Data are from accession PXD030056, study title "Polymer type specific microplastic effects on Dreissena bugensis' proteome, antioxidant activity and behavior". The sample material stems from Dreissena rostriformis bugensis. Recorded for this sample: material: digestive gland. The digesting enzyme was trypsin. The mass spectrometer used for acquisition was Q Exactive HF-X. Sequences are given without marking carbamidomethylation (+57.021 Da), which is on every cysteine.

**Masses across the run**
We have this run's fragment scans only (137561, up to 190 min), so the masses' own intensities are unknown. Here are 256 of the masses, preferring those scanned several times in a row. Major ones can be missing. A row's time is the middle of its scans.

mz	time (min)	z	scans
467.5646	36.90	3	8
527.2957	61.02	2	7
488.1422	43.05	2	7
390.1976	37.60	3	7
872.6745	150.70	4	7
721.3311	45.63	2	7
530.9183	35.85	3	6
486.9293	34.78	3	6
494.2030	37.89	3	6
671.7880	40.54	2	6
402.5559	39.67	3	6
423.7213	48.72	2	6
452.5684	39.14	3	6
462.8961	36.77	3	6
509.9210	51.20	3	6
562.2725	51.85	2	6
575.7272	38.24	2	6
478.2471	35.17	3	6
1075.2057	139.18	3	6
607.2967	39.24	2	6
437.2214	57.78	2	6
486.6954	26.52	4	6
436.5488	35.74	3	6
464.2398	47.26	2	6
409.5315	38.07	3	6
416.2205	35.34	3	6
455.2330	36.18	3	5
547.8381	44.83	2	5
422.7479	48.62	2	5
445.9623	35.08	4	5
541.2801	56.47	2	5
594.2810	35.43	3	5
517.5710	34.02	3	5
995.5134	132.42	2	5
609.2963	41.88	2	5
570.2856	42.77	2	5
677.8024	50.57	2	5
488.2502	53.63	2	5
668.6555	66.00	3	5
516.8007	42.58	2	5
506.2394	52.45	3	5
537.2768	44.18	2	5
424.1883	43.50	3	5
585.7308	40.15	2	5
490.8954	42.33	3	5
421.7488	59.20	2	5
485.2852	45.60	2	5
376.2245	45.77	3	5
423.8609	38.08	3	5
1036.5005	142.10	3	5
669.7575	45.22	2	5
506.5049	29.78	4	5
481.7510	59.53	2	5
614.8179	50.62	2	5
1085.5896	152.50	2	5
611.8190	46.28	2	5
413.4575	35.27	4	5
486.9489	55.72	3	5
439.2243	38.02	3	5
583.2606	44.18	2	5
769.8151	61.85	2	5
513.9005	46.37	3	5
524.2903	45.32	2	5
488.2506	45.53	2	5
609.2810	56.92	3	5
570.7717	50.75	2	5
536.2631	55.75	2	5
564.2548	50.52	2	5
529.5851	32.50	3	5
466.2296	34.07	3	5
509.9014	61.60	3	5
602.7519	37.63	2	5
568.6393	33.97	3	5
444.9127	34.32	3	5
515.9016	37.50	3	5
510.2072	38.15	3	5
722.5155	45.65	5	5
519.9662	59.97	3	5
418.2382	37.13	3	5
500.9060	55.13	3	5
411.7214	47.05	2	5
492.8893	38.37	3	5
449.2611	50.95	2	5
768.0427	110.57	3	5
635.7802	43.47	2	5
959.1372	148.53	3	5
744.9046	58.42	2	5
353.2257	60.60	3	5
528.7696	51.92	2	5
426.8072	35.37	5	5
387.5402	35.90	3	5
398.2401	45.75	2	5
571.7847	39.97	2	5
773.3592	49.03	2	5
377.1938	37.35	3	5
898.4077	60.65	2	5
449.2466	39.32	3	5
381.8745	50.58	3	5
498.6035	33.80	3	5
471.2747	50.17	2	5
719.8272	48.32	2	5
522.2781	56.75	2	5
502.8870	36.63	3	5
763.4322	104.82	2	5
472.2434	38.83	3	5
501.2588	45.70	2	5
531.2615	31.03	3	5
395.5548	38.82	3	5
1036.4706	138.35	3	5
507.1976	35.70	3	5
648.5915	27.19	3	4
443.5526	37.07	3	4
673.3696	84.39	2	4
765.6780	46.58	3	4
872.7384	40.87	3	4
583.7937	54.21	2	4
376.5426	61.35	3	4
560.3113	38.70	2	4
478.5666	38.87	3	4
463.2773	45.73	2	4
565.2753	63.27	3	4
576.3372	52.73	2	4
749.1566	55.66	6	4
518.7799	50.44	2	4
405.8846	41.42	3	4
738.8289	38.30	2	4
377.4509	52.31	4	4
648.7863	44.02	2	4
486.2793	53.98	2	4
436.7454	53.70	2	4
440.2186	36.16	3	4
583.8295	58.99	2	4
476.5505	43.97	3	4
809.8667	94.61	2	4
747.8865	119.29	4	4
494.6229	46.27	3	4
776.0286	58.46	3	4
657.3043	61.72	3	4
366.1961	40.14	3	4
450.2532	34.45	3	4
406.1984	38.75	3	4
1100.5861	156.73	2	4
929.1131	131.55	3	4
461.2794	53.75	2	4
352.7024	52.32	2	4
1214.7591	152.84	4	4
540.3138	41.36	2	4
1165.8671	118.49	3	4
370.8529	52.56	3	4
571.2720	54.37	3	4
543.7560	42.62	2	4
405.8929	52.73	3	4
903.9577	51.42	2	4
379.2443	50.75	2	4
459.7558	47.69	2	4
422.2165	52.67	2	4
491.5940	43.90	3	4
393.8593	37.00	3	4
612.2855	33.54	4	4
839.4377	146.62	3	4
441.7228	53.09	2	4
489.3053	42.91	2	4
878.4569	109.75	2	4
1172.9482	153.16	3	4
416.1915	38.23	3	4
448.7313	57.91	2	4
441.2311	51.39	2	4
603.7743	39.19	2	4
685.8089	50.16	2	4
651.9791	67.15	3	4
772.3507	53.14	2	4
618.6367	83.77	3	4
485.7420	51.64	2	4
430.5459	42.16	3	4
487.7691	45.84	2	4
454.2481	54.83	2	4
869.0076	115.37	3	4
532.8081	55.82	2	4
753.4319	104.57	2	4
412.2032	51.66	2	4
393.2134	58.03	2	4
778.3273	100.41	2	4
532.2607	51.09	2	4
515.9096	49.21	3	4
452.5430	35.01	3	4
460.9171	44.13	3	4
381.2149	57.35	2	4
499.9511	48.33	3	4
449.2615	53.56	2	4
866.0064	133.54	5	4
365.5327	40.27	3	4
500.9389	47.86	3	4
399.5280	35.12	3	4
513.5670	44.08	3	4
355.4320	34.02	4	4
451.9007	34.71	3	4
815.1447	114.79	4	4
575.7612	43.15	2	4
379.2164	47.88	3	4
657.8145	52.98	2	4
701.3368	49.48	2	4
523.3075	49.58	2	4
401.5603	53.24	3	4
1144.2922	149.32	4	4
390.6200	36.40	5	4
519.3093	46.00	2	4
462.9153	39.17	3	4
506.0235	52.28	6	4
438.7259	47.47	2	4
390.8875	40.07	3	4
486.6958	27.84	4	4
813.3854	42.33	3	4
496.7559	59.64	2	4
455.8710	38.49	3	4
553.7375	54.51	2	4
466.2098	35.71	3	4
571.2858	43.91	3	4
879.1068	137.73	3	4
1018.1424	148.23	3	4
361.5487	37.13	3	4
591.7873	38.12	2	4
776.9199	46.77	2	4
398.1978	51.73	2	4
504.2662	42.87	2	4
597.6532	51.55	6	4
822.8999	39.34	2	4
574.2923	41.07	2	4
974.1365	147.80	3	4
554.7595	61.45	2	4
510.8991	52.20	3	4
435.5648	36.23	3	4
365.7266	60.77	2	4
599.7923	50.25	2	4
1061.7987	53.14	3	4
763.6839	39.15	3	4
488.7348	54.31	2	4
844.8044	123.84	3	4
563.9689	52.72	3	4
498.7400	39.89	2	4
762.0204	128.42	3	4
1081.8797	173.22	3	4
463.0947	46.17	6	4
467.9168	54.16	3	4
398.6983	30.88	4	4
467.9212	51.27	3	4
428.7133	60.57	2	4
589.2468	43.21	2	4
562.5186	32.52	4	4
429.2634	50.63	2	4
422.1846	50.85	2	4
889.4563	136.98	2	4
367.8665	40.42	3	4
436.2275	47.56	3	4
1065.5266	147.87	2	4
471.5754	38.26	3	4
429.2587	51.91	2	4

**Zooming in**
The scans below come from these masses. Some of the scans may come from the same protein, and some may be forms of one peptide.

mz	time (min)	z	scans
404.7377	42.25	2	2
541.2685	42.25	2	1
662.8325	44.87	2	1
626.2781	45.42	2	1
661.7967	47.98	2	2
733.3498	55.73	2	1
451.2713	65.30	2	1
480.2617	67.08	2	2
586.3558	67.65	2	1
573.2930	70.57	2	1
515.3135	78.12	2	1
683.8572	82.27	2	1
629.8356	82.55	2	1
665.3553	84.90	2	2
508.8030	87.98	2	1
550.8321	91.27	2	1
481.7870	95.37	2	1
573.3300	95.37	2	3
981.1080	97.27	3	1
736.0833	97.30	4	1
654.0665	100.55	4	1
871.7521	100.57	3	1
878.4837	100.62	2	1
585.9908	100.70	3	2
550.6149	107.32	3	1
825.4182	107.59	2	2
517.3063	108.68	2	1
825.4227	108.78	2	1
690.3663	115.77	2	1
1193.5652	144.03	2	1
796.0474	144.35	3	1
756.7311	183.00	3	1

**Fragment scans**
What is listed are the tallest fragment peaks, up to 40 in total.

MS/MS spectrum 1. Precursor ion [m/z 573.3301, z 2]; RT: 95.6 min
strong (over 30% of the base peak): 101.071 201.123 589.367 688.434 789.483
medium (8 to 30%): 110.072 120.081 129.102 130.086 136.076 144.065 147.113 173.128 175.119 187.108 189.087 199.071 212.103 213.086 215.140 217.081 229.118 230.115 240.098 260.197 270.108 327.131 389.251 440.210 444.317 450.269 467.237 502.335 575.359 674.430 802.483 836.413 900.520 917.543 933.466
Peak identities:
| m/z | ion |
|---|---|
| 175.119 | y1 |
| 389.251 | y3 |
| 502.335 | y4 |
| 589.367 | y5 |
| 688.434 | y6 |
| 789.483 | y7 |
| 917.543 | y8 |
| 229.118 | b2 |
| 900.520 | y8-NH3 |
| 450.269 | y8-H2O^2 |
| 440.210 | b4-H2O |
| 201.123 | a2 |
| 187.108 | int(VS) |
| 212.103 | int(QT-H2O) |
| 215.140 | int(IT) |
| 230.115 | int(QT) |
| 101.071 | imm(Q) |
Match: DLQTVSITLR - high, 99%
Source protein: Prohibitin (DPMN_007351, A0A9D4RVY5, Dreissena polymorpha)

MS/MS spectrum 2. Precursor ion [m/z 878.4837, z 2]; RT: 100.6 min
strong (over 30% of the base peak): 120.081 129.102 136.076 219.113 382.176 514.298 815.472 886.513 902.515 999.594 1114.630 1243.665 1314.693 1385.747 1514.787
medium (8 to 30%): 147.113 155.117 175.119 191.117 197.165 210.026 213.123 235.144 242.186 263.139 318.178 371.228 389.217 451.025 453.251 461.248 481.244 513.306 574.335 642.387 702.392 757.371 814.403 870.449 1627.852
Peak identities:
| m/z | ion |
|---|---|
| 175.119 | y1 |
| 461.248 | y4 |
| 574.335 | y5 |
| 702.392 | y6 |
| 815.472 | y7 |
| 886.513 | y8 |
| 999.594 | y9 |
| 1114.630 | y10 |
| 1243.665 | y11 |
| 1314.693 | y12 |
| 1385.747 | y13 |
| 1514.787 | y14 |
| 1627.852 | y15 |
| 242.186 | b2 |
| 371.228 | b3 |
| 513.306 | b5 |
| 757.371 | b7 |
| 870.449 | b8 |
Match: KIEAAEDIALQLAQSR - high, 99%
Source protein: Prohibitin (DPMN_007351, A0A9D4RVY5, Dreissena polymorpha)

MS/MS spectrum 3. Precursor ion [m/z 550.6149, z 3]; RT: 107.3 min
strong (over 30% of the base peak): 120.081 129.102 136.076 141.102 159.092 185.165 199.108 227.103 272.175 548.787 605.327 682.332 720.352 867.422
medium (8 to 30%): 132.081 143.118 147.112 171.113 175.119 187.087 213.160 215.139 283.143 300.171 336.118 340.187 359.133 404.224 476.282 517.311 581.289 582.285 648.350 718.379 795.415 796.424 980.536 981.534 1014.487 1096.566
Peak identities:
| m/z | ion |
|---|---|
| 175.119 | y1 |
| 404.224 | y3 |
| 517.311 | y4 |
| 648.350 | y5 |
| 171.113 | b2 |
| 582.285 | y10-H2O^2 |
| 143.118 | a2 |
| 120.081 | imm(F) |
Match: AVVAQFDAAEMITQR - fairly high, 90%
Source protein: Prohibitin (DPMN_007351, A0A9D4RVY5, Dreissena polymorpha)

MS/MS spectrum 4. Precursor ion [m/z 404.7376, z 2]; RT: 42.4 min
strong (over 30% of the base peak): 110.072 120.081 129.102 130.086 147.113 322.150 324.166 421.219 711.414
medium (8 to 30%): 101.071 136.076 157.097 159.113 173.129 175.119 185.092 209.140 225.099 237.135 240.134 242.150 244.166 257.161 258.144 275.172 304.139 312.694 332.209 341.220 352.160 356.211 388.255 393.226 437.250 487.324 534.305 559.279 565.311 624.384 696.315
Peak identities: none made
Match: unassigned

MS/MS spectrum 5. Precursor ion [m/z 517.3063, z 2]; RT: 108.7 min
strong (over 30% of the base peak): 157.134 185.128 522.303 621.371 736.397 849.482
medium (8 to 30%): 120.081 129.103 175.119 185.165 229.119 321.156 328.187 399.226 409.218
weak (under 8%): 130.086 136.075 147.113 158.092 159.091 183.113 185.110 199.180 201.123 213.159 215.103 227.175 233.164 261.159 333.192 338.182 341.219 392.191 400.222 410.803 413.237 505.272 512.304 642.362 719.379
Peak identities:
| m/z | ion |
|---|---|
| 175.119 | y1 |
| 338.182 | y2 |
| 409.218 | y3 |
| 522.303 | y4 |
| 621.371 | y5 |
| 736.397 | y6 |
| 849.482 | y7 |
| 185.128 | b2 |
| 413.237 | b4 |
| 512.304 | b5 |
| 158.092 | y1-NH3 |
| 321.156 | y2-NH3 |
| 392.191 | y3-NH3 |
| 505.272 | y4-NH3 |
| 157.134 | a2 |
| 185.165 | int(VL-CO) |
| 199.180 | int(II-CO) |
| 201.123 | int(ID-CO) |
| 213.159 | int(VL) |
| 215.103 | int(DV) |
| 227.175 | int(II) |
| 229.119 | int(ID) |
| 328.187 | int(IDV) |
| 399.226 | int(DVLA) |
| 136.075 | imm(Y) |
Match: AIIDVLAYR - high, 99%
Source protein: Annexin (DPMN_025094, A0A9D4LQG7, Dreissena polymorpha)

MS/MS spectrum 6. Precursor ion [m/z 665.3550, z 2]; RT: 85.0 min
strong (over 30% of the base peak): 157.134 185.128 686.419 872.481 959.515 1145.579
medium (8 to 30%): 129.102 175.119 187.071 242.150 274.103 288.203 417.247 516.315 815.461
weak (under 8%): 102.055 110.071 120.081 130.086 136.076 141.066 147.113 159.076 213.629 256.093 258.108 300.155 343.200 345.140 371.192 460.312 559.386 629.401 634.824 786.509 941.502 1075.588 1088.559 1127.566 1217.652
Peak identities:
| m/z | ion |
|---|---|
| 175.119 | y1 |
| 288.203 | y2 |
| 417.247 | y3 |
| 516.315 | y4 |
| 629.401 | y5 |
| 686.419 | y6 |
| 815.461 | y7 |
| 872.481 | y8 |
| 959.515 | y9 |
| 1088.559 | y10 |
| 1145.579 | y11 |
| 185.128 | b2 |
| 242.150 | b3 |
| 371.192 | b4 |
| 941.502 | y9-H2O |
| 1127.566 | y11-H2O |
| 157.134 | a2 |
| 343.200 | a4 |
| 159.076 | int(GE-CO) |
| 187.071 | int(GE) |
| 256.093 | int(GES-H2O) |
| 274.103 | int(GES) |
| 300.155 | int(IGE) |
| 102.055 | imm(E) |
Match: AIGESGEGLVELR - high, 99%
Source protein: Prohibitin (DPMN_007351, A0A9D4RVY5, Dreissena polymorpha)

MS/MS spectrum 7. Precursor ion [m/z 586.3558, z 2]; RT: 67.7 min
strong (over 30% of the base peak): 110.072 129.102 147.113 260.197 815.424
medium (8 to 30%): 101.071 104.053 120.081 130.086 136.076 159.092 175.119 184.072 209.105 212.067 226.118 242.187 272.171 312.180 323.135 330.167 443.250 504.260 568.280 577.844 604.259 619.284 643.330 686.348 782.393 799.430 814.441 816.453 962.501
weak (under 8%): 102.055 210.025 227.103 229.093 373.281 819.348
Peak identities:
| m/z | ion |
|---|---|
| 147.113 | y1 |
| 260.197 | y2 |
| 373.281 | y3 |
| 229.093 | b2 |
| 686.348 | b6 |
| 799.430 | b7 |
| 129.102 | y1-H2O |
| 130.086 | y1-NH3 |
| 242.187 | y2-H2O |
| 212.067 | b2-NH3 |
| 577.844 | parent-NH3^2 |
| 330.167 | int(TDL) |
| 443.250 | int(TDLL) |
Match: NNKTDLLILK - high, 99%
Source protein: 26S proteasome non-ATPase regulatory subunit 1/RPN2 N-terminal domain-containing protein (DPMN_138149, A0A9D4G390, Dreissena polymorpha)

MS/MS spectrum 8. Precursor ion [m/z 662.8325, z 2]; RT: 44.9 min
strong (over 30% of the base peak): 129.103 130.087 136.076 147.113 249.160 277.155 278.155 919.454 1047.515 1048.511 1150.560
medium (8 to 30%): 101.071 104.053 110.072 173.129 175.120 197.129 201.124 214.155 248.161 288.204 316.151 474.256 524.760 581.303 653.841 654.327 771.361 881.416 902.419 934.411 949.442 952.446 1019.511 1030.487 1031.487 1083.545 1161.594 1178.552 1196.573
Peak identities:
| m/z | ion |
|---|---|
| 147.113 | y1 |
| 278.155 | y2 |
| 949.442 | y7 |
| 1048.511 | y8 |
| 524.760 | y8^2 |
| 1161.594 | y9 |
| 581.303 | y9^2 |
| 277.155 | b2 |
| 919.454 | b7 |
| 1047.515 | b8 |
| 1178.552 | b9 |
| 129.103 | y1-H2O |
| 130.087 | y1-NH3 |
| 1031.487 | y8-NH3 |
| 1030.487 | b8-NH3 |
| 249.160 | a2 |
| 1150.560 | a9 |
| 101.071 | imm(Q) |
| 104.053 | imm(M) |
| 136.076 | imm(Y) |
Match: YLVEREEQMK - high, 99%
Source protein: Prohibitin (DPMN_007351, A0A9D4RVY5, Dreissena polymorpha)

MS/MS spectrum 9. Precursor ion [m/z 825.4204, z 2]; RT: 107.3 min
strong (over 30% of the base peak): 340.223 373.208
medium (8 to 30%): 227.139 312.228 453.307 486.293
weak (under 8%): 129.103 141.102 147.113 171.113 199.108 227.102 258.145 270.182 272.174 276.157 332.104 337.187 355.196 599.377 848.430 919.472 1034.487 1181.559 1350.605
Peak identities:
| m/z | ion |
|---|---|
| 848.430 | y7 |
| 919.472 | y8 |
| 1034.487 | y9 |
| 1181.559 | y10 |
| 171.113 | b2 |
| 270.182 | b3 |
Match: AVVAQFDAAEMITQR - fairly high, 90%
Source protein: Prohibitin (DPMN_007351, A0A9D4RVY5, Dreissena polymorpha)

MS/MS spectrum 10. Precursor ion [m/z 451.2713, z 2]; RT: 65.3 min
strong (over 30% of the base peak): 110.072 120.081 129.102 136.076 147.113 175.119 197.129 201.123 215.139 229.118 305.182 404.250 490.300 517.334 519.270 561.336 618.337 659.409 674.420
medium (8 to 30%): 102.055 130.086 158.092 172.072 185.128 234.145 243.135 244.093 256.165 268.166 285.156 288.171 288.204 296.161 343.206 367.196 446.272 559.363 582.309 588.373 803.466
Peak identities:
| m/z | ion |
|---|---|
| 147.113 | y1 |
| 234.145 | y2 |
| 305.182 | y3 |
| 404.250 | y4 |
| 517.334 | y5 |
| 588.373 | y6 |
| 659.409 | y7 |
| 243.135 | b2 |
| 129.102 | y1-H2O |
| 130.086 | y1-NH3 |
| 296.161 | b3-H2O |
| 367.196 | b4-H2O |
| 102.055 | a1 |
| 215.139 | a2 |
| 256.165 | int(LAA) |
Match: ELAALVASK - high, 99%
Source protein: 26S proteasome non-ATPase regulatory subunit 1/RPN2 N-terminal domain-containing protein (DPMN_138149, A0A9D4G390, Dreissena polymorpha)

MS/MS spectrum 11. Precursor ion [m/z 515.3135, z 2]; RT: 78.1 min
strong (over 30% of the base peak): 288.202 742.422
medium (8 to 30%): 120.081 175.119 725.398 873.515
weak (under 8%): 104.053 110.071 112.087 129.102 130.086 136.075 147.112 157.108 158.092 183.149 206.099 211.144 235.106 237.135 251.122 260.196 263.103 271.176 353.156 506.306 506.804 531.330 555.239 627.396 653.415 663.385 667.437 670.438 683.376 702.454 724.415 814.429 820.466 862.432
Peak identities:
| m/z | ion |
|---|---|
| 175.119 | y1 |
| 288.202 | y2 |
| 663.385 | y5 |
| 873.515 | y7 |
| 627.396 | b5 |
| 742.422 | b6 |
| 157.108 | y1-H2O |
| 158.092 | y1-NH3 |
| 271.176 | y2-NH3 |
| 237.135 | b2-NH3 |
| 724.415 | b6-H2O |
| 725.398 | b6-NH3 |
| 506.306 | parent-H2O^2 |
| 506.804 | parent-NH3^2 |
| 183.149 | int(PI-CO) |
| 211.144 | int(PI) |
| 235.106 | int(FD-CO) |
| 263.103 | int(FD) |
| 112.087 | imm(R-NH3) |
| 120.081 | imm(F) |
Match: RPIIFDIR - high, 99%
Source protein: Prohibitin (DPMN_007351, A0A9D4RVY5, Dreissena polymorpha)

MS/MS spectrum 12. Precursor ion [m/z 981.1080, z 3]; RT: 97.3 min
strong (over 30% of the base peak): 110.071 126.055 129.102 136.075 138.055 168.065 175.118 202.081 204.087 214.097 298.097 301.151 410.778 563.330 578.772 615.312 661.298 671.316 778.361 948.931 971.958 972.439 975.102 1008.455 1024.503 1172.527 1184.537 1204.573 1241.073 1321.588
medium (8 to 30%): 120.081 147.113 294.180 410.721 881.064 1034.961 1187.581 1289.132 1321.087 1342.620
Peak identities:
| m/z | ion |
|---|---|
| 175.118 | y1 |
| 563.330 | y4 |
| 1024.503 | y9 |
| 1184.537 | y10 |
| 1321.588 | y11 |
| 661.298 | y11^2 |
| 1172.527 | y21^2 |
| 1241.073 | y22^2 |
| 1321.087 | y23^2 |
| 202.081 | b2 |
| 301.151 | b3 |
| 972.439 | b9 |
| 578.772 | b11^2 |
| 1342.620 | b13 |
| 975.102 | parent-H2O^3 |
| 298.097 | int(CH) |
| 110.071 | imm(H) |
| 120.081 | imm(F) |
Match: NSVCHSSTVIAN(deam)AFMHCGTTSDQFLR - medium, 80%
Source protein: 26S proteasome non-ATPase regulatory subunit 1/RPN2 N-terminal domain-containing protein (DPMN_138149, A0A9D4G390, Dreissena polymorpha), if the peptide is right

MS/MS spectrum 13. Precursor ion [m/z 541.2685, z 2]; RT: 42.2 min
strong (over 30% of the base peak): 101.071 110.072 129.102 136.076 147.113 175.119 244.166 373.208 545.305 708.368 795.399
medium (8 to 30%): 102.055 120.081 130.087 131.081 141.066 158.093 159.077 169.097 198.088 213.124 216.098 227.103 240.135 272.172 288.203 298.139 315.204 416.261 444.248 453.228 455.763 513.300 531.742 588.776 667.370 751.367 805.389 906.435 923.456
Peak identities:
| m/z | ion |
|---|---|
| 175.119 | y1 |
| 288.203 | y2 |
| 416.261 | y3 |
| 545.305 | y4 |
| 708.368 | y5 |
| 795.399 | y6 |
| 923.456 | y7 |
| 159.077 | b2 |
| 158.093 | y1-NH3 |
| 906.435 | y7-NH3 |
| 453.228 | y7-H2O^2 |
| 141.066 | b2-H2O |
| 131.081 | a2 |
| 198.088 | int(SQ-H2O) |
| 216.098 | int(SQ) |
| 101.071 | imm(Q) |
| 102.055 | imm(E) |
| 136.076 | imm(Y) |
Match: ASQSYEQLR - high, 99%
Source protein: Annexin (DPMN_025094, A0A9D4LQG7, Dreissena polymorpha)

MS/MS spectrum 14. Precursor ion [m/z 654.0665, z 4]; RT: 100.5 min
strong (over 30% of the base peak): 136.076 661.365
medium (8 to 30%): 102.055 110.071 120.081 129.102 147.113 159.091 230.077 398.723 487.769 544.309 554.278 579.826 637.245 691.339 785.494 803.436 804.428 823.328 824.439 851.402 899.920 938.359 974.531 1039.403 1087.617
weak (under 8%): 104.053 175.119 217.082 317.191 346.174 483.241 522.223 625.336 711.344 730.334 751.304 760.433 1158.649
Peak identities:
| m/z | ion |
|---|---|
| 175.119 | y1 |
| 483.241 | y4 |
| 554.278 | y5 |
| 691.339 | y6 |
| 346.174 | y6^2 |
| 804.428 | y7 |
| 974.531 | y9 |
| 487.769 | y9^2 |
| 1087.617 | y10 |
| 544.309 | y10^2 |
| 1158.649 | y11 |
| 579.826 | y11^2 |
| 661.365 | y12^2 |
| 803.436 | y16^2 |
| 230.077 | b2 |
| 217.082 | int(SE) |
| 102.055 | imm(E) |
| 110.071 | imm(H) |
| 136.076 | imm(Y) |
Match: DNSPGSAYSEGGGLYALGLIHANHGR - fairly high, 90%
Source protein: 26S proteasome non-ATPase regulatory subunit 1/RPN2 N-terminal domain-containing protein (DPMN_138149, A0A9D4G390, Dreissena polymorpha)

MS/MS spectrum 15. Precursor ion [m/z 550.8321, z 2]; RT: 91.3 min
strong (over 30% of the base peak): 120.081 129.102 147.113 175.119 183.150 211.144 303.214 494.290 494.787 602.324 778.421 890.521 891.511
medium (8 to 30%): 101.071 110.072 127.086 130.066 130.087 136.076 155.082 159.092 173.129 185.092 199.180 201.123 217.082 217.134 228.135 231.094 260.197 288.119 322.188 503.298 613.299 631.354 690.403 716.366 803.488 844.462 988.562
Peak identities:
| m/z | ion |
|---|---|
| 147.113 | y1 |
| 260.197 | y2 |
| 690.403 | y6 |
| 803.488 | y7 |
| 890.521 | y8 |
| 494.290 | y9^2 |
| 211.144 | b2 |
| 129.102 | y1-H2O |
| 130.087 | y1-NH3 |
| 183.150 | a2 |
Match: LPSITTEVLK - high, 99%
Source protein: Prohibitin (DPMN_007351, A0A9D4RVY5, Dreissena polymorpha)

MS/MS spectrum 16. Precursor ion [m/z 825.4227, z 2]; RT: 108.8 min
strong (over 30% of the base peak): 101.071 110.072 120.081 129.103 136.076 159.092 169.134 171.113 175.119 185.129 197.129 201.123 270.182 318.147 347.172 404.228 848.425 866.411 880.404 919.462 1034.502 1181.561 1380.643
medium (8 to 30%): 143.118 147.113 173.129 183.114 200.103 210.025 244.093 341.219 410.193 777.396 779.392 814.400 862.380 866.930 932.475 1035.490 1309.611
Same precursor as scan 9, but 2 min later. Recurring here: that scan's b2, b3, y7, y8, y9 and y10.
Peak identities:
| m/z | ion |
|---|---|
| 175.119 | y1 |
| 404.228 | y3 |
| 777.396 | y6 |
| 848.425 | y7 |
| 919.462 | y8 |
| 1034.502 | y9 |
| 1181.561 | y10 |
| 1309.611 | y11 |
| 1380.643 | y12 |
| 171.113 | b2 |
| 270.182 | b3 |
| 341.219 | b4 |
| 143.118 | a2 |
| 200.103 | int(AQ) |
| 347.172 | int(AQF) |
| 101.071 | imm(Q) |
| 120.081 | imm(F) |
Match: AVVAQFDAAEMITQR - high, 99%
Source protein: Prohibitin (DPMN_007351, A0A9D4RVY5, Dreissena polymorpha)

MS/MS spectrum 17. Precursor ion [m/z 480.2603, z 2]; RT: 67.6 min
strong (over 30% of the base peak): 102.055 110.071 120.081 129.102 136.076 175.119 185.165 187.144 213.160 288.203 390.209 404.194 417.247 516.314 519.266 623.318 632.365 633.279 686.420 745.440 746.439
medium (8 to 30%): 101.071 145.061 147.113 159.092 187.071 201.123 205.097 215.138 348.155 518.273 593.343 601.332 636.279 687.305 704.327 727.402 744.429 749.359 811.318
Against scan 6, the neutral mass is about 370.19 Da lighter. Recurring here: that scan's y1, y2, y3, y4 and y6.
Peak identities:
| m/z | ion |
|---|---|
| 175.119 | y1 |
| 288.203 | y2 |
| 417.247 | y3 |
| 516.314 | y4 |
| 686.420 | y6 |
| 145.061 | b2 |
| 102.055 | imm(E) |
Match: SGEGLVELR - high, 99%
Source protein: Prohibitin (DPMN_007351, A0A9D4RVY5, Dreissena polymorpha)

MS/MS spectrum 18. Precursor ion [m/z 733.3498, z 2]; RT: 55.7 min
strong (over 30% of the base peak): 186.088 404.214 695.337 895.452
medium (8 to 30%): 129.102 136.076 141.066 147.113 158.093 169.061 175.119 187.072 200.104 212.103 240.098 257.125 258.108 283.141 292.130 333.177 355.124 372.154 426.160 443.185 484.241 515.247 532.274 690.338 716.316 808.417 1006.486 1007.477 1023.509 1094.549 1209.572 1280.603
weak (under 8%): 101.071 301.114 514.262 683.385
Peak identities:
| m/z | ion |
|---|---|
| 147.113 | y1 |
| 333.177 | y3 |
| 404.214 | y4 |
| 532.274 | y5 |
| 695.337 | y6 |
| 808.417 | y7 |
| 895.452 | y8 |
| 1023.509 | y9 |
| 1094.549 | y10 |
| 1209.572 | y11 |
| 1280.603 | y12 |
| 186.088 | b2 |
| 257.125 | b3 |
| 372.154 | b4 |
| 443.185 | b5 |
| 129.102 | y1-H2O |
| 514.262 | y5-H2O |
| 515.247 | y5-NH3 |
| 1006.486 | y9-NH3 |
| 169.061 | b2-NH3 |
| 240.098 | b3-NH3 |
| 355.124 | b4-NH3 |
| 426.160 | b5-NH3 |
| 158.093 | a2 |
| 187.072 | int(AD) |
| 200.104 | int(AQ) |
| 258.108 | int(ADA) |
| 292.130 | int(YQ) |
| 301.114 | int(NAD) |
| 101.071 | imm(Q) |
| 136.076 | imm(Y) |
Match: ANADAQSLYQAGEK - high, 99%
Source protein: Annexin (DPMN_025094, A0A9D4LQG7, Dreissena polymorpha)

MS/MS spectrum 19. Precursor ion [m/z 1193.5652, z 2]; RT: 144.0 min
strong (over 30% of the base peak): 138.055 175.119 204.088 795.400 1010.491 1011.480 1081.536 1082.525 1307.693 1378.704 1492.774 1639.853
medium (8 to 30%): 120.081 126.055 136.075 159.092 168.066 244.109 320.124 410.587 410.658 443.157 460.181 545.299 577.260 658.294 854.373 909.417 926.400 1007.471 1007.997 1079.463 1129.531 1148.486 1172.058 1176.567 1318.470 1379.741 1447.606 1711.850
Compared with scan 13, the neutral mass is about 1304.59 Da heavier. Recurring here: that scan's y1, y4 and y6.
Peak identities:
| m/z | ion |
|---|---|
| 175.119 | y1 |
| 545.299 | y4 |
| 795.400 | y6 |
| 1010.491 | y8 |
| 1081.536 | y9 |
| 1307.693 | y11 |
| 1492.774 | y13 |
| 1639.853 | y14 |
| 244.109 | b2 |
| 460.181 | b4 |
| 1079.463 | b10 |
| 120.081 | imm(F) |
| 136.075 | imm(Y) |
| 159.092 | imm(W) |
Match: WGTDESAFNAILASQSYEQLR - high, 99%
Source protein: Annexin (DPMN_025094, A0A9D4LQG7, Dreissena polymorpha)

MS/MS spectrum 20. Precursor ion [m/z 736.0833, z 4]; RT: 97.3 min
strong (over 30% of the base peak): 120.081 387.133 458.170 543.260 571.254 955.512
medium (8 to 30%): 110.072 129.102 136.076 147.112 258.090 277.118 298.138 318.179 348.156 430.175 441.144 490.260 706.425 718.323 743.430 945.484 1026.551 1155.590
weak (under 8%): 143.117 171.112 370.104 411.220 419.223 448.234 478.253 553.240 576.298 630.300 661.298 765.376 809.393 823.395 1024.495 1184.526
Peak identities:
| m/z | ion |
|---|---|
| 765.376 | y6 |
| 1024.495 | y9 |
| 1184.526 | y10 |
| 661.298 | y11^2 |
| 543.260 | b10^2 |
| 110.072 | imm(H) |
| 120.081 | imm(F) |
Match: NSVCHSSTVIANAFMHCGTTSDQFLR picked at isotope +1 - low, 40%; else NSVCHSSTVIAN(deam)AFMHCGTTSDQFLR - very low, 10%; else N(deam)SVCHSSTVIANAFMHCGTTSDQFLR - very low, 10%
Source protein: 26S proteasome non-ATPase regulatory subunit 1/RPN2 N-terminal domain-containing protein (DPMN_138149, A0A9D4G390, Dreissena polymorpha), if the peptide is right

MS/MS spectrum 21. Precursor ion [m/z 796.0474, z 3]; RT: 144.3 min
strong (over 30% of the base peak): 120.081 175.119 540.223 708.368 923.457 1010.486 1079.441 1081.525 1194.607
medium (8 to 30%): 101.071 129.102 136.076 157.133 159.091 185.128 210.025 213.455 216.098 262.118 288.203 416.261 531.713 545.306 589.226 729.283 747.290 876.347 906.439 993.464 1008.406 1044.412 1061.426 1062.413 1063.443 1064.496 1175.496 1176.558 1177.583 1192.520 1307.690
Same neutral mass as scan 19, at another charge and at about the same time. Shared peaks include scan 19's b10, y1, y4, y8, y9 and y11.
Peak identities:
| m/z | ion |
|---|---|
| 175.119 | y1 |
| 288.203 | y2 |
| 416.261 | y3 |
| 545.306 | y4 |
| 708.368 | y5 |
| 923.457 | y7 |
| 1010.486 | y8 |
| 1081.525 | y9 |
| 1194.607 | y10 |
| 1307.690 | y11 |
| 589.226 | b5 |
| 747.290 | b7 |
| 1008.406 | b9 |
| 1079.441 | b10 |
| 1192.520 | b11 |
| 906.439 | y7-NH3 |
| 993.464 | y8-NH3 |
| 1064.496 | y9-NH3 |
| 1177.583 | y10-NH3 |
| 729.283 | b7-H2O |
| 876.347 | b8-H2O |
| 1061.426 | b10-H2O |
| 1062.413 | b10-NH3 |
| 1175.496 | b11-NH3 |
| 157.133 | int(AI-CO) |
| 185.128 | int(AI) |
| 216.098 | int(SQ) |
| 262.118 | int(FN) |
| 101.071 | imm(Q) |
| 120.081 | imm(F) |
| 136.076 | imm(Y) |
| 159.091 | imm(W) |
Match: WGTDESAFNAILASQSYEQLR - high, 98%
Source protein: Annexin (DPMN_025094, A0A9D4LQG7, Dreissena polymorpha)

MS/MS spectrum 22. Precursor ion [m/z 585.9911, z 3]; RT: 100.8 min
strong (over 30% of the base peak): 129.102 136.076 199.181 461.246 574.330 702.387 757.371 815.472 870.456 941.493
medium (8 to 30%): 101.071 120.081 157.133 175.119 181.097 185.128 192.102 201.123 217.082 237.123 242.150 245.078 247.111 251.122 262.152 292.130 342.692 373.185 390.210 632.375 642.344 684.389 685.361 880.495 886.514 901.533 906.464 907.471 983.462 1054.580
The same neutral mass as scan 2, at another charge and at about the same time. Shared peaks include that scan's b7, b8, y1, y4, y5, y6, y7 and y8.
Peak identities:
| m/z | ion |
|---|---|
| 175.119 | y1 |
| 262.152 | y2 |
| 390.210 | y3 |
| 461.246 | y4 |
| 574.330 | y5 |
| 702.387 | y6 |
| 815.472 | y7 |
| 886.514 | y8 |
| 642.344 | b6 |
| 757.371 | b7 |
| 870.456 | b8 |
| 941.493 | b9 |
| 1054.580 | b10 |
| 373.185 | y3-NH3 |
| 685.361 | y6-NH3 |
| 342.692 | y6-H2O^2 |
| 157.133 | int(IA-CO) |
| 185.128 | int(IA) |
| 217.082 | int(ED-CO) |
| 242.150 | int(LQ) |
| 245.078 | int(ED) |
| 101.071 | imm(Q) |
Match: KIEAAEDIALQLAQSR - high, 99%
Source protein: Prohibitin (DPMN_007351, A0A9D4RVY5, Dreissena polymorpha)

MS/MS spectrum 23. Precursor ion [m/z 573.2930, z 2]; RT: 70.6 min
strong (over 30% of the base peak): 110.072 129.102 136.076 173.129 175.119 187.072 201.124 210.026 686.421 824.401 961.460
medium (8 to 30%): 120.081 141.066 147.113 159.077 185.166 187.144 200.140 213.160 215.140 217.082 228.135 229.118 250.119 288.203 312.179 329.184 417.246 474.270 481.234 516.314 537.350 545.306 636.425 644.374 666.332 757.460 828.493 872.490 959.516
Against scan 6, this peptide measures about 184.12 Da lighter. Recurring here: that scan's y1, y2, y3, y4, y6, y8 and y9. Moved by the same mass: scan 6's b4 to 187.072 (b2 here).
Peak identities:
| m/z | ion |
|---|---|
| 175.119 | y1 |
| 288.203 | y2 |
| 417.246 | y3 |
| 516.314 | y4 |
| 686.421 | y6 |
| 872.490 | y8 |
| 959.516 | y9 |
| 187.072 | b2 |
| 159.077 | a2 |
Match: GESGEGLVELR - high, 99%
Source protein: Prohibitin (DPMN_007351, A0A9D4RVY5, Dreissena polymorpha)

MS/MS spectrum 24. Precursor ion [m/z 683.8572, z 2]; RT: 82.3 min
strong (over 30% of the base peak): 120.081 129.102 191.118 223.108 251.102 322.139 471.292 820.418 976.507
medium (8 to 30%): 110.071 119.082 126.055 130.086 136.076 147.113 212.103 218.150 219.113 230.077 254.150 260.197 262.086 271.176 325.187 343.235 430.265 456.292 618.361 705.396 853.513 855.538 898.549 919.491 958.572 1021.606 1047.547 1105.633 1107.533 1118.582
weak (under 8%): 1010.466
Peak identities:
| m/z | ion |
|---|---|
| 147.113 | y1 |
| 260.197 | y2 |
| 958.572 | y9 |
| 1105.633 | y10 |
| 262.086 | b2 |
| 1107.533 | b10 |
| 129.102 | y1-H2O |
| 130.086 | y1-NH3 |
| 120.081 | imm(F) |
Match: TCFGKDLVADLK - fairly high, 90%
Source protein: Annexin (DPMN_025094, A0A9D4LQG7, Dreissena polymorpha)

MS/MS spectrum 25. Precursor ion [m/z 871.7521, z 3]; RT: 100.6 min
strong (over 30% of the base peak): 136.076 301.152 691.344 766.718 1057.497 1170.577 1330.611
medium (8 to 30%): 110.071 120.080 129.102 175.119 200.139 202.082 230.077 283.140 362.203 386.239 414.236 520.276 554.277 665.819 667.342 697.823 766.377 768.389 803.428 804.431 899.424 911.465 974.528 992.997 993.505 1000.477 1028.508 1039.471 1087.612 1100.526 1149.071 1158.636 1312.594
The same neutral mass as scan 14, at another charge and at about the same time. The peaks in common include that scan's y1, y5, y6, y7, y9, y10, y11 and y16^2.
Peak identities:
| m/z | ion |
|---|---|
| 175.119 | y1 |
| 554.277 | y5 |
| 691.344 | y6 |
| 804.431 | y7 |
| 974.528 | y9 |
| 1087.612 | y10 |
| 1158.636 | y11 |
| 803.428 | y16^2 |
| 911.465 | y18^2 |
| 992.997 | y19^2 |
| 1028.508 | y20^2 |
| 1149.071 | y23^2 |
| 766.377 | y23^3 |
| 230.077 | b2 |
| 1057.497 | b22-NH3^2 |
| 202.082 | a2 |
| 110.071 | imm(H) |
| 136.076 | imm(Y) |
| 766.718 | y23^3 M+1 |
| 993.505 | y19^2 M+1 |
Match: DNSPGSAYSEGGGLYALGLIHANHGR - high, 99%
Source protein: 26S proteasome non-ATPase regulatory subunit 1/RPN2 N-terminal domain-containing protein (DPMN_138149, A0A9D4G390, Dreissena polymorpha)

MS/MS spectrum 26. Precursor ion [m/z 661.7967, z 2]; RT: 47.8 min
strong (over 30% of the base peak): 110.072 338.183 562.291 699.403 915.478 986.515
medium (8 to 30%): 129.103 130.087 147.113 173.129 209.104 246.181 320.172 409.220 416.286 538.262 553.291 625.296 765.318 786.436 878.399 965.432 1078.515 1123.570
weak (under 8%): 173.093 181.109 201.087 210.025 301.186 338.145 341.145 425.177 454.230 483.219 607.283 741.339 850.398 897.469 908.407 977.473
Peak identities:
| m/z | ion |
|---|---|
| 147.113 | y1 |
| 201.087 | b2 |
| 129.103 | y1-H2O |
| 130.087 | y1-NH3 |
| 173.093 | a2 |
Match: AEGESEAANMVSK - low, 60%; else EDLDETCEALK - very low, 5%
Source protein: Prohibitin (DPMN_007351, A0A9D4RVY5, Dreissena polymorpha), if the peptide is right
Likely co-fragmented peptide: SIHAESPGEGIVK, 2+, precursor 662.35. Ions: y2 246.181, b3 338.183, b4 409.220, y4 416.286, b5 538.262, b6 625.296, y7 699.403, y8 786.436, b9 908.407, y9 915.478, b10 965.432, y10 986.515, b11 1078.515, y11 1123.570

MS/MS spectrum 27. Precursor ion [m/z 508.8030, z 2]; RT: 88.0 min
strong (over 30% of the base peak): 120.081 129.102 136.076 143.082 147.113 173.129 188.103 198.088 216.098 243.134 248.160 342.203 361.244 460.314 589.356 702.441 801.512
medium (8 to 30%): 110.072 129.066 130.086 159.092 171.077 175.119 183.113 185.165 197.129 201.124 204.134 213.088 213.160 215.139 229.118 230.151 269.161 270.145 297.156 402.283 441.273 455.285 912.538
Peak identities:
| m/z | ion |
|---|---|
| 147.113 | y1 |
| 248.160 | y2 |
| 361.244 | y3 |
| 460.314 | y4 |
| 589.356 | y5 |
| 702.441 | y6 |
| 801.512 | y7 |
| 216.098 | b2 |
| 129.102 | y1-H2O |
| 130.086 | y1-NH3 |
| 230.151 | y2-H2O |
| 198.088 | b2-H2O |
| 297.156 | b3-H2O |
| 188.103 | a2 |
| 173.129 | int(TV-CO) |
| 183.113 | int(TV-H2O) |
| 185.165 | int(VL-CO) |
| 197.129 | int(LT-H2O) |
| 201.124 | int(TV) |
| 213.160 | int(VL) |
| 215.139 | int(LT) |
| 229.118 | int(EV) |
| 243.134 | int(LE) |
| 342.203 | int(VLE) |
| 441.273 | int(VLEV) |
| 455.285 | int(LEVL) |
Match: NTVLEVLTK - high, 99%
Source protein: 26S proteasome non-ATPase regulatory subunit 1/RPN2 N-terminal domain-containing protein (DPMN_138149, A0A9D4G390, Dreissena polymorpha)

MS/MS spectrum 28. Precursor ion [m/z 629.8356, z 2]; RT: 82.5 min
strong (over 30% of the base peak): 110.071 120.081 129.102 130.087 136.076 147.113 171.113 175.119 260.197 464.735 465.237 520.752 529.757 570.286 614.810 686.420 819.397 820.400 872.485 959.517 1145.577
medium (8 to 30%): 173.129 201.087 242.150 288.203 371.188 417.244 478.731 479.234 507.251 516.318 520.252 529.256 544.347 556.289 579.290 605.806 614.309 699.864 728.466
Against scan 6, this peptide measures about 71.04 Da lighter. Recurring here: that scan's y1, y2, y3, y4, y6, y8, y9 and y11. Shifted by that mass: scan 6's b3 to 171.113 (b2 here).
Peak identities:
| m/z | ion |
|---|---|
| 175.119 | y1 |
| 288.203 | y2 |
| 417.244 | y3 |
| 516.318 | y4 |
| 686.420 | y6 |
| 872.485 | y8 |
| 959.517 | y9 |
| 1145.577 | y11 |
| 171.113 | b2 |
Match: IGESGEGLVELR - high, 99%
Source protein: Prohibitin (DPMN_007351, A0A9D4RVY5, Dreissena polymorpha)

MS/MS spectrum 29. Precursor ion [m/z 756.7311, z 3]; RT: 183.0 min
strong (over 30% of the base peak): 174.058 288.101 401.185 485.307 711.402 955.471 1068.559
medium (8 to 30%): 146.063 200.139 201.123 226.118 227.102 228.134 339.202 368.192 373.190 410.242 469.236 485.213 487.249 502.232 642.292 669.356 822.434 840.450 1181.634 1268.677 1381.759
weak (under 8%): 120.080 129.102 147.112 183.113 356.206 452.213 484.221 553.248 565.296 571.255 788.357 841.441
Peak identities:
| m/z | ion |
|---|---|
| 147.112 | y1 |
| 485.307 | y4 |
| 711.402 | y6 |
| 356.206 | y6^2 |
| 840.450 | y7 |
| 955.471 | y8 |
| 1068.559 | y9 |
| 1181.634 | y10 |
| 1268.677 | y11 |
| 1381.759 | y12 |
| 174.058 | b1 |
| 288.101 | b2 |
| 401.185 | b3 |
| 502.232 | b4 |
| 788.357 | b8 |
| 129.102 | y1-H2O |
| 822.434 | y7-H2O |
| 469.236 | y8-H2O^2 |
| 484.221 | b4-H2O |
| 485.213 | b4-NH3 |
| 571.255 | b5-H2O |
| 642.292 | b6-H2O |
| 146.063 | a1 |
| 373.190 | a3 |
| 183.113 | int(LS-H2O) |
| 200.139 | int(NI-CO) |
| 201.123 | int(LS) |
| 226.118 | int(PQ) |
| 227.102 | int(EP) |
| 228.134 | int(NI) |
| 339.202 | int(PQL) |
| 452.213 | int(PEPQ) |
| 565.296 | int(PEPQL) |
Match: (ac)-MNITSAAGVLSLLDEPEPQLK - high, 99%
Source protein: 26S proteasome non-ATPase regulatory subunit 1/RPN2 N-terminal domain-containing protein (DPMN_138149, A0A9D4G390, Dreissena polymorpha)

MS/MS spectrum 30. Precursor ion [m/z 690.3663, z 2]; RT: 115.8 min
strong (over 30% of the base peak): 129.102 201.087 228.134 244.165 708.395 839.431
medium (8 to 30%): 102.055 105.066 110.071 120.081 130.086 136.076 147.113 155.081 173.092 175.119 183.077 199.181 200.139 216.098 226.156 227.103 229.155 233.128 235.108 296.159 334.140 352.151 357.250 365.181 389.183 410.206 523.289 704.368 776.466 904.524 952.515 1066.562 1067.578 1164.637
Peak identities:
| m/z | ion |
|---|---|
| 147.113 | y1 |
| 244.165 | y2 |
| 357.250 | y3 |
| 708.395 | y6 |
| 839.431 | y7 |
| 952.515 | y8 |
| 1066.562 | y9 |
| 201.087 | b2 |
| 129.102 | y1-H2O |
| 130.086 | y1-NH3 |
| 226.156 | y2-H2O |
| 183.077 | b2-H2O |
| 296.159 | b3-H2O |
| 410.206 | b4-H2O |
| 523.289 | b5-H2O |
| 102.055 | a1 |
| 173.092 | a2 |
| 200.139 | int(LN-CO) |
| 228.134 | int(LN) |
| 334.140 | int(STY-H2O) |
| 352.151 | int(STY) |
| 136.076 | imm(Y) |
Match: EALNLMSTYLPK - high, 99%
Source protein: 26S proteasome non-ATPase regulatory subunit 1/RPN2 N-terminal domain-containing protein (DPMN_138149, A0A9D4G390, Dreissena polymorpha)

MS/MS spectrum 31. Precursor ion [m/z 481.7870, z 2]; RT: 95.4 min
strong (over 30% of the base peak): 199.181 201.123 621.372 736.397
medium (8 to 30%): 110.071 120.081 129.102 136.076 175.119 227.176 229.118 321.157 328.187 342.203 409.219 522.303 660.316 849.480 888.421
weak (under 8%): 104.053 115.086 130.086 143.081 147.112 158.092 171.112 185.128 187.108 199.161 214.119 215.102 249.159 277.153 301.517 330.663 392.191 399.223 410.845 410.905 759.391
Against scan 5, the neutral mass is about 71.04 Da lighter. The peaks in common include that scan's y1, y3, y4, y5, y6 and y7. Shifted by that mass: scan 5's b4 to 342.203 (b3 here).
Peak identities:
| m/z | ion |
|---|---|
| 175.119 | y1 |
| 409.219 | y3 |
| 522.303 | y4 |
| 621.372 | y5 |
| 736.397 | y6 |
| 849.480 | y7 |
| 227.176 | b2 |
| 342.203 | b3 |
| 158.092 | y1-NH3 |
| 321.157 | y2-NH3 |
| 392.191 | y3-NH3 |
| 199.181 | a2 |
| 185.128 | int(LA) |
| 187.108 | int(DV-CO) |
| 201.123 | int(ID-CO) |
| 215.102 | int(DV) |
| 229.118 | int(ID) |
| 328.187 | int(IDV) |
| 399.223 | int(DVLA) |
| 136.076 | imm(Y) |
Match: IIDVLAYR - high, 99%
Source protein: Annexin (DPMN_025094, A0A9D4LQG7, Dreissena polymorpha)

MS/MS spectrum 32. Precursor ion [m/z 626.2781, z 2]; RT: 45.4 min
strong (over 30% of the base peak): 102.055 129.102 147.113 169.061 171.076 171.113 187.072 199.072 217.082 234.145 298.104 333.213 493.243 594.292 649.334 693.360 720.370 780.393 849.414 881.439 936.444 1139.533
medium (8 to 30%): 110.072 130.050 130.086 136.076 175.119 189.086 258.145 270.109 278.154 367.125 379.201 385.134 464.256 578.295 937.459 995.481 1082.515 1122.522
Peak identities:
| m/z | ion |
|---|---|
| 147.113 | y1 |
| 234.145 | y2 |
| 333.213 | y3 |
| 464.256 | y4 |
| 578.295 | y5 |
| 649.334 | y6 |
| 720.370 | y7 |
| 849.414 | y8 |
| 936.444 | y9 |
| 187.072 | b2 |
| 129.102 | y1-H2O |
| 130.086 | y1-NH3 |
| 169.061 | b2-H2O |
| 298.104 | b3-H2O |
| 385.134 | b4-H2O |
| 102.055 | a1 |
| 189.086 | int(ES-CO) |
| 199.072 | int(ES-H2O) |
| 217.082 | int(ES) |
Match: EGESEAANMVSK - high, 99%
Source protein: Prohibitin (DPMN_007351, A0A9D4RVY5, Dreissena polymorpha)

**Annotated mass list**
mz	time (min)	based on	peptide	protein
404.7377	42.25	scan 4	unlabelled	-
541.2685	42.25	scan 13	ASQSYEQLR	Annexin (A0A9D4LQG7)
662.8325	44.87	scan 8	YLVEREEQMK	Prohibitin (A0A9D4RVY5)
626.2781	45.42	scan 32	EGESEAANMVSK	Prohibitin (A0A9D4RVY5)
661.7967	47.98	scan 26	AEGESEAANMVSK (uncertain)	Prohibitin (A0A9D4RVY5), if the peptide is right
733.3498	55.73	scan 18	ANADAQSLYQAGEK	Annexin (A0A9D4LQG7)
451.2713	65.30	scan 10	ELAALVASK	26S proteasome non-ATPase regulatory subunit 1/RPN2 N-terminal domain-containing protein (A0A9D4G390)
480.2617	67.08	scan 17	SGEGLVELR	Prohibitin (A0A9D4RVY5)
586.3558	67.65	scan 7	NNKTDLLILK	26S proteasome non-ATPase regulatory subunit 1/RPN2 N-terminal domain-containing protein (A0A9D4G390)
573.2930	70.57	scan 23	GESGEGLVELR	Prohibitin (A0A9D4RVY5)
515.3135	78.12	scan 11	RPIIFDIR	Prohibitin (A0A9D4RVY5)
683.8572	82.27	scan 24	TCFGKDLVADLK	Annexin (A0A9D4LQG7)
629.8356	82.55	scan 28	IGESGEGLVELR	Prohibitin (A0A9D4RVY5)
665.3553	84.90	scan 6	AIGESGEGLVELR	Prohibitin (A0A9D4RVY5)
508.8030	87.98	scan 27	NTVLEVLTK	26S proteasome non-ATPase regulatory subunit 1/RPN2 N-terminal domain-containing protein (A0A9D4G390)
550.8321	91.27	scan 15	LPSITTEVLK	Prohibitin (A0A9D4RVY5)
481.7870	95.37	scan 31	IIDVLAYR	Annexin (A0A9D4LQG7)
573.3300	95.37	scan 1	DLQTVSITLR	Prohibitin (A0A9D4RVY5)
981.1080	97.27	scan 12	NSVCHSSTVIAN(deam)AFMHCGTTSDQFLR (uncertain)	26S proteasome non-ATPase regulatory subunit 1/RPN2 N-terminal domain-containing protein (A0A9D4G390), if the peptide is right
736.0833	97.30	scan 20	NSVCHSSTVIANAFMHCGTTSDQFLR picked at isotope +1 (only a guess)	26S proteasome non-ATPase regulatory subunit 1/RPN2 N-terminal domain-containing protein (A0A9D4G390), if the peptide is right
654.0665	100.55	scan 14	DNSPGSAYSEGGGLYALGLIHANHGR	26S proteasome non-ATPase regulatory subunit 1/RPN2 N-terminal domain-containing protein (A0A9D4G390)
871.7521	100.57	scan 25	DNSPGSAYSEGGGLYALGLIHANHGR	26S proteasome non-ATPase regulatory subunit 1/RPN2 N-terminal domain-containing protein (A0A9D4G390)
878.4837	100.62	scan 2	KIEAAEDIALQLAQSR	Prohibitin (A0A9D4RVY5)
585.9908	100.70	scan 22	KIEAAEDIALQLAQSR	Prohibitin (A0A9D4RVY5)
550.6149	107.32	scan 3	AVVAQFDAAEMITQR	Prohibitin (A0A9D4RVY5)
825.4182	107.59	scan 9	AVVAQFDAAEMITQR	Prohibitin (A0A9D4RVY5)
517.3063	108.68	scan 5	AIIDVLAYR	Annexin (A0A9D4LQG7)
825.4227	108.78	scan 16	AVVAQFDAAEMITQR	Prohibitin (A0A9D4RVY5)
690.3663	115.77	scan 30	EALNLMSTYLPK	26S proteasome non-ATPase regulatory subunit 1/RPN2 N-terminal domain-containing protein (A0A9D4G390)
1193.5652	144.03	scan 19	WGTDESAFNAILASQSYEQLR	Annexin (A0A9D4LQG7)
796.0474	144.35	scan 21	WGTDESAFNAILASQSYEQLR	Annexin (A0A9D4LQG7)
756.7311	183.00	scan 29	(ac)-MNITSAAGVLSLLDEPEPQLK	26S proteasome non-ATPase regulatory subunit 1/RPN2 N-terminal domain-containing protein (A0A9D4G390)

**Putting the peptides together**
- Scans 1, 2, 3, 6, 8, 9, 11, 15, 16, 17, 22, 23, 28 and 32: 11 peptides of Prohibitin (DPMN_007351, A0A9D4RVY5, Dreissena polymorpha). These scans cover residues 9-16, 30-39, 65-89, 144-153 and 161-201 of its 219 residues. Scan 26 may belong here too.
- Scans 5, 13, 18, 19, 21, 24 and 31: 6 peptides of Annexin (DPMN_025094, A0A9D4LQG7, Dreissena polymorpha). These scans cover residues 280-288, 302-313, 415-428 and 430-450 of its 483 residues.
- Scans 7, 10, 14, 25, 27, 29 and 30: 6 peptides of 26S proteasome non-ATPase regulatory subunit 1/RPN2 N-terminal domain-containing protein (DPMN_138149, A0A9D4G390, Dreissena polymorpha). These scans cover residues 1-21, 59-67, 196-204, 361-370 and 434-471 of its 622 residues. Scans 12 and 20 may belong here too.